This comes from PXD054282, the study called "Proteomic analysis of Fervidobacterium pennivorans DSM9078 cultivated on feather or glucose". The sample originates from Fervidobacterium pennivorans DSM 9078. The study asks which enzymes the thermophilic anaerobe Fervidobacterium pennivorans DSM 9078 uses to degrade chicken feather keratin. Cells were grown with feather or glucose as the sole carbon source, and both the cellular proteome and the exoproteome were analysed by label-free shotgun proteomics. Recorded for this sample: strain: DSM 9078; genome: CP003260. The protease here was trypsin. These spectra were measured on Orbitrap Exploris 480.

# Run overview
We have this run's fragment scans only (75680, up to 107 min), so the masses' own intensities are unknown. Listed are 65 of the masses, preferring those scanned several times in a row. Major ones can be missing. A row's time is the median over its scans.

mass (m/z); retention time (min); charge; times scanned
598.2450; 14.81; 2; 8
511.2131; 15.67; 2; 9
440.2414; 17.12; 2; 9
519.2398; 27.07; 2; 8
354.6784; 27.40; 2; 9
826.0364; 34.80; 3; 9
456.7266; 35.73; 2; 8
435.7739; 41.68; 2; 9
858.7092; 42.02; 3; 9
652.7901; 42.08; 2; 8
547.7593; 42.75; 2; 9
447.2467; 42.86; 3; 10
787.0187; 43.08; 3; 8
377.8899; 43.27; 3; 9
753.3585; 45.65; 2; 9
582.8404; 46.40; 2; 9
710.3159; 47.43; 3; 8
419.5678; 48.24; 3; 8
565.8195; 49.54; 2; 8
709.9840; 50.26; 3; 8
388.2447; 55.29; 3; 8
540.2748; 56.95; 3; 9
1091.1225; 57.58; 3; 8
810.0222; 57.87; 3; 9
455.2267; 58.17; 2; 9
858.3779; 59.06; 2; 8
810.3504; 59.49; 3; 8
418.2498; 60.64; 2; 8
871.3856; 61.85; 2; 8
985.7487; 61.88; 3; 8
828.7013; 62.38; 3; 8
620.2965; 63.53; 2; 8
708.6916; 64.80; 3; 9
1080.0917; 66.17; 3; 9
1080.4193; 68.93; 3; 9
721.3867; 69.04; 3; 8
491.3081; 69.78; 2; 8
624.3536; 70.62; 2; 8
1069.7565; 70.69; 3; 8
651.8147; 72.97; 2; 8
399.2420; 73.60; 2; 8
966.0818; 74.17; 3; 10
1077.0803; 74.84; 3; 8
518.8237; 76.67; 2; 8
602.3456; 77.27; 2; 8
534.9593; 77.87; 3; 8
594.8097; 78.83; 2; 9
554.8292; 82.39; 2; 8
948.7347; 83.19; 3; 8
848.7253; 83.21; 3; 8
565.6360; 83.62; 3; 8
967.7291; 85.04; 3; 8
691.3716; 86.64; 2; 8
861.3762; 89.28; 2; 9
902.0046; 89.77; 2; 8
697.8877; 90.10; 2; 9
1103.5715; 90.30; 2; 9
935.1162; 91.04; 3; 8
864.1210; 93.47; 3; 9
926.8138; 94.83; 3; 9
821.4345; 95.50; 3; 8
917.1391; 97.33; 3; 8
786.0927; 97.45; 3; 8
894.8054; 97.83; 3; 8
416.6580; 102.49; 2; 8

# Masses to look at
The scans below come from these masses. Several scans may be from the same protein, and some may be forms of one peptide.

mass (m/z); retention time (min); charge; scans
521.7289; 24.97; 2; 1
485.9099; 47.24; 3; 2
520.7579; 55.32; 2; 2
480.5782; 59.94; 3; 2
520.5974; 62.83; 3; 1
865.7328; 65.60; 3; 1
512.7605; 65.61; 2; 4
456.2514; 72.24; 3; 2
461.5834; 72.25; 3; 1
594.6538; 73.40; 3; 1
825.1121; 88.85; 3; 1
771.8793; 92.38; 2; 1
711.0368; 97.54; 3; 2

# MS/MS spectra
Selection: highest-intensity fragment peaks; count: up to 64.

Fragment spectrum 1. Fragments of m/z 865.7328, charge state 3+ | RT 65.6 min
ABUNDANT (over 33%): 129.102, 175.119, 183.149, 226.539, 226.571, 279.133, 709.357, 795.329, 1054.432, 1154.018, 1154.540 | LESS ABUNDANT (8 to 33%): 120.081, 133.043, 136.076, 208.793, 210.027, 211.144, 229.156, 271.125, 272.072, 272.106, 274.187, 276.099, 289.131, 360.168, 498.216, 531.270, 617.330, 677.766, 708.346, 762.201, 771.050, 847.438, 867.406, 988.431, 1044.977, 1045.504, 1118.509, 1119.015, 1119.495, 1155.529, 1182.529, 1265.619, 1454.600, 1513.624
Rank 1: C(cam)KAFISYVIDSEKC(cam)VGC(cam)TAC(cam)AR (confidence 90%)
Protein: NADH:ubiquinone oxidoreductase, NADH-binding (51 kD) subunit (Ferpe_1118, H9UCH6)
Annotated peaks:
ion	m/z
imm. F	120.081
a(1)	133.043
imm. Y	136.076
y(1)	175.119
b(2)-H2O	271.125
b(2)-NH3	272.106
b(2)	289.131
b(3)	360.168
y(7)	795.329
y(17)++	988.431
y(18)++	1044.977
y(9)	1054.432
y(19)++	1118.509
y(19)++ isotope	1119.015
y(20)++	1154.018
y(10)	1182.529
y(13)	1513.624

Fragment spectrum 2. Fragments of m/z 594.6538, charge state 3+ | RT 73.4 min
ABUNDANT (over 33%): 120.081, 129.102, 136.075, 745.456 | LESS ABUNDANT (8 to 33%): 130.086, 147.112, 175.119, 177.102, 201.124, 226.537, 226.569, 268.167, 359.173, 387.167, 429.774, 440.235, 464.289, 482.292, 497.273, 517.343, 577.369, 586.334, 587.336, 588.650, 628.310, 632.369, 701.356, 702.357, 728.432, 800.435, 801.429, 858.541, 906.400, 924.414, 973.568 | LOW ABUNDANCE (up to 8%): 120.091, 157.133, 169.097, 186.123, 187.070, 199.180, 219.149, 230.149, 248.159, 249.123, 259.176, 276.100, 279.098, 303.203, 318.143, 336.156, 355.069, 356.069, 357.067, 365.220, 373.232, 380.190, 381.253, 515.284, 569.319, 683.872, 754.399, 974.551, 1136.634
Rank 1: EGTKVMYDILDRITK (confidence 99%)
Protein: NADH:ubiquinone oxidoreductase, NADH-binding (51 kD) subunit (Ferpe_1118, H9UCH6)
Annotated peaks:
ion	m/z
y(1)-H2O	129.102
y(1)-NH3	130.086
imm. Y	136.075
y(1)	147.112
b(2)	187.070
y(2)-H2O	230.149
y(2)	248.159
y(4)++	259.176
internal YD	279.098
y(6)++	373.232
y(7)++	429.774
b(5)-H2O	497.273
b(5)	515.284
y(4)	517.343
parent-H2O+++	588.650
b(6)-H2O	628.310
y(5)	632.369
y(11)++	683.872
b(12)-H2O++	702.357
y(6)-NH3	728.432
y(6)	745.456
y(7)	858.541
b(8)-H2O	906.400
b(8)	924.414
y(8)	973.568
y(9)	1136.634

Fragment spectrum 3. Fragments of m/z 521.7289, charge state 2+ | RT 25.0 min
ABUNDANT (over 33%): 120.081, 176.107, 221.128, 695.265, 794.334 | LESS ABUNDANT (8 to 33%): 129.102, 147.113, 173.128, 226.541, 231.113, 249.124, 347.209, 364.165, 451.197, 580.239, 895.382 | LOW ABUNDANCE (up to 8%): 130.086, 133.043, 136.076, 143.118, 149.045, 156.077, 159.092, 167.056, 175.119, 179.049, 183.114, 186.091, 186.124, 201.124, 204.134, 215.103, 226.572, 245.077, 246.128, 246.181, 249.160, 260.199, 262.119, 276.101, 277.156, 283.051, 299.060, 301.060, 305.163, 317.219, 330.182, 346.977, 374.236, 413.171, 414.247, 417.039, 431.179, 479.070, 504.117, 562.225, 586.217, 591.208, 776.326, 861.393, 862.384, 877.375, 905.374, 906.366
Rank 1: FTVDESC(cam)GK (confidence 99%)
Protein: NADH:ubiquinone oxidoreductase, NADH-binding (51 kD) subunit (Ferpe_1118, H9UCH6)
Annotated peaks:
ion	m/z
imm. F	120.081
y(1)-H2O	129.102
y(1)-NH3	130.086
imm. C(cam)	133.043
y(1)	147.113
internal TV-CO	173.128
internal TV-H2O	183.114
y(2)-H2O	186.124
internal TV	201.124
y(2)	204.134
internal VD	215.103
a(2)	221.128
b(2)-H2O	231.113
internal DE	245.077
b(2)	249.124
b(3)-H2O	330.182
y(3)	364.165
internal VDES	431.179
y(4)	451.197
y(5)-H2O	562.225
y(5)	580.239
y(6)	695.265
y(7)-H2O	776.326
y(7)	794.334
y(8)-H2O	877.375
y(8)	895.382

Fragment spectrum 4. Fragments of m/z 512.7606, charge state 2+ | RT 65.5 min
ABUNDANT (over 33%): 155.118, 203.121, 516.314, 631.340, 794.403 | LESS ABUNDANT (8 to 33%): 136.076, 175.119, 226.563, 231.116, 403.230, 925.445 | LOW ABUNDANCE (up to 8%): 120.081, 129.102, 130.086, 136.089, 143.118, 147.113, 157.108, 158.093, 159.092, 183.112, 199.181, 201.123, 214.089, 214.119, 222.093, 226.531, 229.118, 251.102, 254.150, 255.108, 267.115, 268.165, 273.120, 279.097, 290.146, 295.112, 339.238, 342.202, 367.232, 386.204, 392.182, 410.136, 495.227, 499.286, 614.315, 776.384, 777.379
Rank 1: VMYDILDR (confidence 99%)
Protein: NADH:ubiquinone oxidoreductase, NADH-binding (51 kD) subunit (Ferpe_1118, H9UCH6)
Annotated peaks:
ion	m/z
imm. Y	136.076
y(1)-H2O	157.108
y(1)-NH3	158.093
y(1)	175.119
internal DI-CO	201.123
a(2)	203.121
internal DI	229.118
b(2)	231.116
internal YD-CO	251.102
internal MY-CO	267.115
y(2)-NH3	273.120
internal YD	279.097
y(2)	290.146
internal MY	295.112
internal DIL	342.202
y(3)-NH3	386.204
internal YDI	392.182
y(3)	403.230
internal MYD	410.136
y(4)-NH3	499.286
y(4)	516.314
y(5)-NH3	614.315
y(5)	631.340
y(6)-NH3	777.379
y(6)	794.403
y(7)	925.445

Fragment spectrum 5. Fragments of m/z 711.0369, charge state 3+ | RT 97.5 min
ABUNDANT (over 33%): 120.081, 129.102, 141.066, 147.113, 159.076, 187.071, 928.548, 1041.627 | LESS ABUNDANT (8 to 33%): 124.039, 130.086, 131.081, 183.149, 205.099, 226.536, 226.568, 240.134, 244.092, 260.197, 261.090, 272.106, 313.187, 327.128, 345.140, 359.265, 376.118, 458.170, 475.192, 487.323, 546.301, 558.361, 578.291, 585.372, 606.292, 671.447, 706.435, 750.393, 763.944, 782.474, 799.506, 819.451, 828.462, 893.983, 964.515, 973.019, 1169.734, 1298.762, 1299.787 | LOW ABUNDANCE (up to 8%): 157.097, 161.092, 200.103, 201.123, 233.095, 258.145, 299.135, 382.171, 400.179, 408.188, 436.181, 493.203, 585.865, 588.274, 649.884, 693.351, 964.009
Rank 1: GEGTMEDIEKLEQLAQVIK (confidence 99%)
Protein: NADH:ubiquinone oxidoreductase, NADH-binding (51 kD) subunit (Ferpe_1118, H9UCH6)
Annotated peaks:
ion	m/z
y(1)-H2O	129.102
y(1)-NH3	130.086
y(1)	147.113
a(2)	159.076
b(2)	187.071
internal AQ	200.103
internal TM-CO	205.099
internal TM	233.095
internal EK-H2O	240.134
b(3)	244.092
internal EK	258.145
y(2)	260.197
internal ME	261.090
internal QLA	313.187
b(4)-H2O	327.128
b(4)	345.140
y(3)	359.265
internal MED	376.118
b(5)-H2O	458.170
y(4)	487.323
y(5)	558.361
y(10)++	585.372
y(11)++	649.884
y(6)	671.447
y(12)++	706.435
y(13)++	763.944
y(7)-NH3	782.474
y(7)	799.506
y(14)-H2O++	819.451
y(14)++	828.462
y(15)++	893.983
y(8)	928.548
y(17)-H2O++	964.009
y(17)-NH3++	964.515
y(17)++	973.019
y(9)	1041.627
y(10)	1169.734
y(11)	1298.762

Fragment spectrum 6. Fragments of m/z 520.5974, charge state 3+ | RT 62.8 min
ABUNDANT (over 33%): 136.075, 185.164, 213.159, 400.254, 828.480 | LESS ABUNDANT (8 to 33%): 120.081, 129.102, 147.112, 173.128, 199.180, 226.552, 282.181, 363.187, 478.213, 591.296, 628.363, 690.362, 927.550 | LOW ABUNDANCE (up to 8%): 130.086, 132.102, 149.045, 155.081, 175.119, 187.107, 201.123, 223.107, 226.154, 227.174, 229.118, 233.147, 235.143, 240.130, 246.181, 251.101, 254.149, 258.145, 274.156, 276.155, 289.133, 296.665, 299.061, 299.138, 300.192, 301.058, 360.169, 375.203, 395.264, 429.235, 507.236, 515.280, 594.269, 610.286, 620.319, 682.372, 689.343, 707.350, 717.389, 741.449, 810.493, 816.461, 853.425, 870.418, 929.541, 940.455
Compared with scan 1, the neutral mass is about 1035.41 Da lighter. The peaks in common include scan 1's b(2) and b(3). Moved by the same mass: scan 1's y(13) to 478.213 (y(4) here).
Rank 1: C(cam)KAFISYVIDSEK (confidence 99%)
Protein: NADH:ubiquinone oxidoreductase, NADH-binding (51 kD) subunit (Ferpe_1118, H9UCH6)
Annotated peaks:
ion	m/z
imm. F	120.081
y(1)-H2O	129.102
y(1)-NH3	130.086
imm. Y	136.075
y(1)	147.112
y(2)-H2O	258.145
y(2)	276.155
b(2)	289.133
b(3)	360.169
y(3)	363.187
y(4)	478.213
b(4)	507.236
y(5)	591.296
b(5)	620.319
b(6)-H2O	689.343
y(6)	690.362
b(6)	707.350
y(7)	853.425
b(7)	870.418
y(8)	940.455
Probably mixed in: IVSILDPGVK/2 at m/z 520.82, with b(2) 213.159, y(2) 246.181, b(3) 300.192, y(4) 400.254, y(5) 515.280, y(6) 628.363, y(7) 741.449, y(8) 828.480, y(9) 927.550

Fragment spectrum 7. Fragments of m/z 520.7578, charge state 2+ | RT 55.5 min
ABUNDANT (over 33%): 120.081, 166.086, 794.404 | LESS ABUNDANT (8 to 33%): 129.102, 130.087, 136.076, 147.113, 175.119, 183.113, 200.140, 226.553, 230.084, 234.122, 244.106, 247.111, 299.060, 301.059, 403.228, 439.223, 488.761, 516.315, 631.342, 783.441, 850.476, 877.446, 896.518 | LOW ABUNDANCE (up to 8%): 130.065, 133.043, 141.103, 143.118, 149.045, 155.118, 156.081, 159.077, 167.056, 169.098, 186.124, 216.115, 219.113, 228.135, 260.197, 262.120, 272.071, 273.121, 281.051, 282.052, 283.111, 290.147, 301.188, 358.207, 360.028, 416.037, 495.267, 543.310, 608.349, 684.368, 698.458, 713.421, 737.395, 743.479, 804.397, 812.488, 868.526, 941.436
Relative to scan 4, this peptide measures about 15.99 Da heavier. Shared peaks include scan 4's y(1), y(2), y(3), y(4), y(5) and y(6). Moved by the same mass: that scan's b(2) to 247.111, y(7) to 941.436.
Rank 1: VM(ox)YDILDR (confidence 99%)
Protein: NADH:ubiquinone oxidoreductase, NADH-binding (51 kD) subunit (Ferpe_1118, H9UCH6)
Annotated peaks:
ion	m/z
imm. Y	136.076
y(1)	175.119
b(2)-CH4SO	183.113
a(2)	219.113
b(2)	247.111
y(2)-NH3	273.121
y(2)	290.147
y(3)	403.228
parent-CH4SO++	488.761
y(4)	516.315
y(5)	631.342
y(6)	794.404
y(7)-CH4SO	877.446
y(7)	941.436

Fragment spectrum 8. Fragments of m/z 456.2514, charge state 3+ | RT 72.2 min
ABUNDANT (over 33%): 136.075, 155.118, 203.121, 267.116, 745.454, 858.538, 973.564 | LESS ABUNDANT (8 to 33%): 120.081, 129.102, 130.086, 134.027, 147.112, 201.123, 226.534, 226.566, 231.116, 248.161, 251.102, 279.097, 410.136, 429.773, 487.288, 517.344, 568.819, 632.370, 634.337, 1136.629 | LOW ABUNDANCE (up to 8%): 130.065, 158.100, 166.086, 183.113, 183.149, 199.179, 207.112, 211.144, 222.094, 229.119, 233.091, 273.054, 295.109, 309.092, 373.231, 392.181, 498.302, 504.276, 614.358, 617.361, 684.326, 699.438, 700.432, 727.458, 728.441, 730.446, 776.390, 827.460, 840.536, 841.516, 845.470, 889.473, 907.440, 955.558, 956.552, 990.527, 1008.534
Relative to scan 4, this peptide measures about 342.23 Da heavier. Recurring here: that scan's b(2). Shifted by that mass: that scan's y(1) to 517.344 (y(4) here), y(2) to 632.370 (y(5) here), y(3) to 745.454 (y(6) here), y(4) to 858.538 (y(7) here), y(5) to 973.564 (y(8) here).
Rank 1: VMYDILDRITK (confidence 99%)
Protein: NADH:ubiquinone oxidoreductase, NADH-binding (51 kD) subunit (Ferpe_1118, H9UCH6)
Annotated peaks:
ion	m/z
y(1)-H2O	129.102
y(1)-NH3	130.086
imm. Y	136.075
y(1)	147.112
internal DI-CO	201.123
a(2)	203.121
internal DI	229.119
b(2)	231.116
y(2)	248.161
internal YD-CO	251.102
internal MY-CO	267.116
internal YD	279.097
internal MY	295.109
y(6)++	373.231
internal YDI	392.181
internal MYD	410.136
y(7)++	429.773
y(8)++	487.288
internal ILDR	498.302
y(4)	517.344
y(9)++	568.819
y(5)-H2O	614.358
y(5)	632.370
y(10)++	634.337
y(6)	745.454
y(7)-H2O	840.536
y(7)-NH3	841.516
y(7)	858.538
y(8)-H2O	955.558
y(8)	973.564
y(9)	1136.629

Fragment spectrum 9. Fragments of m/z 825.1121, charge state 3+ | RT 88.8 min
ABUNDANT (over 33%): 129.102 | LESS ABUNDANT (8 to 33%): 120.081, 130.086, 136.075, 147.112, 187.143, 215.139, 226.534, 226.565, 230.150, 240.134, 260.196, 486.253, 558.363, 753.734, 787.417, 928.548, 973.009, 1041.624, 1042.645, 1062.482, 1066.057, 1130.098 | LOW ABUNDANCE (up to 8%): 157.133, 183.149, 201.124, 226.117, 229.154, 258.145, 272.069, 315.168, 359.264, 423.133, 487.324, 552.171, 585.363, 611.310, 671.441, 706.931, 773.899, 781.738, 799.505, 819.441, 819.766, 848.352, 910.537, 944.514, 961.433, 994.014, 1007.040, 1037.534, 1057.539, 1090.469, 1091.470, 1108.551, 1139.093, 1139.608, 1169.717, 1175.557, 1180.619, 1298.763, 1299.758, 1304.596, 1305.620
Compared with scan 5, the neutral mass is about 342.23 Da heavier. The peaks in common include scan 5's y(6), y(7), y(8), y(9), y(10), y(10)++, y(11) and y(17)++.
Rank 1: ITKGEGTMEDIEKLEQLAQVIK (confidence 99%)
Protein: NADH:ubiquinone oxidoreductase, NADH-binding (51 kD) subunit (Ferpe_1118, H9UCH6)
Annotated peaks:
ion	m/z
y(1)-H2O	129.102
y(1)-NH3	130.086
y(1)	147.112
a(2)	187.143
b(2)	215.139
internal TK	230.150
internal EK-H2O	240.134
internal EK	258.145
y(2)	260.196
internal KGE	315.168
y(3)	359.264
internal DIEK	486.253
y(4)	487.324
y(5)	558.363
y(10)++	585.363
y(6)	671.441
y(20)+++	753.734
y(21)+++	787.417
y(7)	799.505
parent-NH3+++	819.441
y(8)-H2O	910.537
y(8)	928.548
y(16)++	944.514
y(17)++	973.009
b(18)++	994.014
y(18)++	1037.534
y(9)	1041.624
y(19)-NH3++	1057.539
b(10)	1062.482
y(19)++	1066.057
y(20)++	1130.098
y(10)	1169.717
b(11)	1175.557
y(21)++	1180.619
y(11)	1298.763
y(11) isotope	1299.758
b(12)	1304.596

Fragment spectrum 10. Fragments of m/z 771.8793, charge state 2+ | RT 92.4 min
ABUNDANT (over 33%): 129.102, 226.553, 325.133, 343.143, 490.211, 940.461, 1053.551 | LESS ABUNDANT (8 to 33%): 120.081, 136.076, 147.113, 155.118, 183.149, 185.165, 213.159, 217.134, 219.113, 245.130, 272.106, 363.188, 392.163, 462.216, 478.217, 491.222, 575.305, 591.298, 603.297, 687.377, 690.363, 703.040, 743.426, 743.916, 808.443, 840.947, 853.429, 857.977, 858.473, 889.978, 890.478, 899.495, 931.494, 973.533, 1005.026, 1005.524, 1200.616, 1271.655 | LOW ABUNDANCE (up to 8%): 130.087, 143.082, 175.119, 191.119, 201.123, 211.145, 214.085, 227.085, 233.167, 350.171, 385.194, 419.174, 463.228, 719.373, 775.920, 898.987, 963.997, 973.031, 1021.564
Compared with scan 6, the neutral mass is about 17.03 Da lighter. Shared peaks include scan 6's y(1), y(3), y(4), y(5), y(6), y(7) and y(8). Moved by the same mass: that scan's b(2) to 272.106, b(3) to 343.143, b(4) to 490.211, b(5) to 603.297.
Rank 1: C(pyrocam)KAFISYVIDSEK (confidence 75%)
Protein: NADH:ubiquinone oxidoreductase, NADH-binding (51 kD) subunit (Ferpe_1118, H9UCH6), if the peptide is right
Annotated peaks:
ion	m/z
imm. F	120.081
y(1)-H2O	129.102
y(1)-NH3	130.087
imm. Y	136.076
y(1)	147.113
internal VI-CO	185.165
internal AF-CO	191.119
internal IS	201.123
internal VI	213.159
internal AF	219.113
b(2)	272.106
b(3)-H2O	325.133
b(3)	343.143
internal SYV	350.171
y(3)	363.188
y(8)-NH3++	462.216
y(4)	478.217
b(4)	490.211
a(5)	575.305
y(5)	591.298
b(5)	603.297
y(6)	690.363
y(7)	853.429
y(8)	940.461
y(9)	1053.551
y(10)	1200.616
y(11)	1271.655

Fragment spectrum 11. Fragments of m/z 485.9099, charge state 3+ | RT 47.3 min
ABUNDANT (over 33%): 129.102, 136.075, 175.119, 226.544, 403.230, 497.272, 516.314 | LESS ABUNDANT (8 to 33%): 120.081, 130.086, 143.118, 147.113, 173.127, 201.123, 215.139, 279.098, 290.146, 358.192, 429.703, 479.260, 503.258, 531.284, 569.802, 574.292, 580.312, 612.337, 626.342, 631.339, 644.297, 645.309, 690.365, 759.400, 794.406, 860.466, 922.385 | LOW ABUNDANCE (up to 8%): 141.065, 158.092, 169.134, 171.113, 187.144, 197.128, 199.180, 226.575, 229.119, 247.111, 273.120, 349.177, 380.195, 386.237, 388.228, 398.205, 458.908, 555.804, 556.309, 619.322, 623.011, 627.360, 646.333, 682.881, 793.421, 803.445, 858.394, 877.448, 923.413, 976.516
Compared with scan 7, this peptide measures about 415.21 Da heavier. Shared peaks include that scan's y(1), y(2), y(3), y(4), y(5) and y(6).
Rank 1: EGTKVM(ox)YDILDR (confidence 99%)
Protein: NADH:ubiquinone oxidoreductase, NADH-binding (51 kD) subunit (Ferpe_1118, H9UCH6)
Annotated peaks:
ion	m/z
imm. Y	136.075
y(1)-NH3	158.092
y(1)	175.119
internal DI-CO	201.123
internal DI	229.119
internal VM(ox)	247.111
y(2)-NH3	273.120
internal YD	279.098
y(2)	290.146
internal GTKV	386.237
b(4)-H2O	398.205
y(3)	403.230
b(5)-H2O	497.272
y(4)	516.314
y(5)	631.339
y(6)	794.406
y(8)-CH4SO	976.516

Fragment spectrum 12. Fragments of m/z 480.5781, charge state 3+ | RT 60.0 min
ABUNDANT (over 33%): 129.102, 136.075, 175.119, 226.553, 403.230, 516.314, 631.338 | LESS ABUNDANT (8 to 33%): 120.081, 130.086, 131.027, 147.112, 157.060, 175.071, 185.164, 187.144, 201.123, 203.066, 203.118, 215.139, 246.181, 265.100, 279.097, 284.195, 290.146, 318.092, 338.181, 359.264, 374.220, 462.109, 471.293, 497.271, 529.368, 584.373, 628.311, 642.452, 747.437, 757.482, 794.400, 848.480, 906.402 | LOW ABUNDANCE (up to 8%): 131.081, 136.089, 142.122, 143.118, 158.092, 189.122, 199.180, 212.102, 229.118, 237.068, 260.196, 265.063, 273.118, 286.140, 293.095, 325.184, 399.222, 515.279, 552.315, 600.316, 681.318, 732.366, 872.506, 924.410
Against scan 11, this peptide measures about 16.00 Da lighter. The peaks in common include scan 11's y(1), y(2), y(3), y(4), y(5) and y(6).
Rank 1: EGTKVMYDILDR (confidence 99%)
Protein: NADH:ubiquinone oxidoreductase, NADH-binding (51 kD) subunit (Ferpe_1118, H9UCH6)
Annotated peaks:
ion	m/z
imm. Y	136.075
y(1)-NH3	158.092
y(1)	175.119
y(2)-NH3	273.118
y(2)	290.146
y(3)	403.230
b(5)-H2O	497.271
b(5)	515.279
y(4)	516.314
b(6)-H2O	628.311
y(5)	631.338
y(6)	794.400
b(8)-H2O	906.402
b(8)	924.410
Probably mixed in: SDDLGILVK/2 at m/z 480.27, with y(1) 147.112, b(2) 203.066, y(2) 246.181, b(3) 318.092, y(3) 359.264, y(5) 529.368, y(6) 642.452, y(7) 757.482, y(8) 872.506

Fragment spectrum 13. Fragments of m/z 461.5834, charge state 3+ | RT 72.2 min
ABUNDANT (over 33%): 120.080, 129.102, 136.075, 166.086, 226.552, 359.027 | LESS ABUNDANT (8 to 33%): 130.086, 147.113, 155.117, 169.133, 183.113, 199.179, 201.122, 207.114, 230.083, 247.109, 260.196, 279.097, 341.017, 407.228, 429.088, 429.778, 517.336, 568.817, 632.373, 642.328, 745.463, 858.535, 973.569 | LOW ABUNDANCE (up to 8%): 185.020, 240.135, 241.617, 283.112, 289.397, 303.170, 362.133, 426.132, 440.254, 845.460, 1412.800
Compared with scan 8, this peptide measures about 16.00 Da heavier. Shared peaks include that scan's y(1), y(4), y(5), y(6), y(7), y(7)++, y(8) and y(9)++. Shifted by that mass, divided by the ion's charge: that scan's b(2) to 247.109, y(10)++ to 642.328.
Rank 1: VM(ox)YDILDRITK (confidence 99%)
Protein: NADH:ubiquinone oxidoreductase, NADH-binding (51 kD) subunit (Ferpe_1118, H9UCH6)
Annotated peaks:
ion	m/z
y(1)-H2O	129.102
y(1)-NH3	130.086
imm. Y	136.075
y(1)	147.113
b(2)-CH4SO	183.113
b(2)	247.109
internal M(ox)YD	426.132
y(7)++	429.778
y(4)	517.336
y(9)++	568.817
y(5)	632.373
y(10)++	642.328
y(6)	745.463
y(7)	858.535
y(8)	973.569

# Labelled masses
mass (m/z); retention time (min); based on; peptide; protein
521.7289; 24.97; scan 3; FTVDESC(cam)GK; NADH:ubiquinone oxidoreductase, NADH-binding (51 kD) subunit (H9UCH6)
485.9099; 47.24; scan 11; EGTKVM(ox)YDILDR; NADH:ubiquinone oxidoreductase, NADH-binding (51 kD) subunit (H9UCH6)
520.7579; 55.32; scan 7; VM(ox)YDILDR; NADH:ubiquinone oxidoreductase, NADH-binding (51 kD) subunit (H9UCH6)
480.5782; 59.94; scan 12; EGTKVMYDILDR; NADH:ubiquinone oxidoreductase, NADH-binding (51 kD) subunit (H9UCH6)
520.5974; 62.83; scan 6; C(cam)KAFISYVIDSEK; NADH:ubiquinone oxidoreductase, NADH-binding (51 kD) subunit (H9UCH6)
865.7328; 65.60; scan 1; C(cam)KAFISYVIDSEKC(cam)VGC(cam)TAC(cam)AR; NADH:ubiquinone oxidoreductase, NADH-binding (51 kD) subunit (H9UCH6)
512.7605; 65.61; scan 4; VMYDILDR; NADH:ubiquinone oxidoreductase, NADH-binding (51 kD) subunit (H9UCH6)
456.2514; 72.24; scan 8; VMYDILDRITK; NADH:ubiquinone oxidoreductase, NADH-binding (51 kD) subunit (H9UCH6)
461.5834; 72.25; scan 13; VM(ox)YDILDRITK; NADH:ubiquinone oxidoreductase, NADH-binding (51 kD) subunit (H9UCH6)
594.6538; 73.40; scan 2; EGTKVMYDILDRITK; NADH:ubiquinone oxidoreductase, NADH-binding (51 kD) subunit (H9UCH6)
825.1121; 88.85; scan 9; ITKGEGTMEDIEKLEQLAQVIK; NADH:ubiquinone oxidoreductase, NADH-binding (51 kD) subunit (H9UCH6)
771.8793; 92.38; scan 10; C(pyrocam)KAFISYVIDSEK (uncertain); NADH:ubiquinone oxidoreductase, NADH-binding (51 kD) subunit (H9UCH6), if the peptide is right
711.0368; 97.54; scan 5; GEGTMEDIEKLEQLAQVIK; NADH:ubiquinone oxidoreductase, NADH-binding (51 kD) subunit (H9UCH6)

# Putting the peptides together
- Scans 1, 2, 3, 4, 5, 6, 7, 8, 9, 11, 12 and 13: 9 peptides of NADH:ubiquinone oxidoreductase, NADH-binding (51 kD) subunit (Ferpe_1118, H9UCH6). These scans cover residues 451-459, 465-498 and 538-559 of its 609 residues. Scan 10 may belong here too.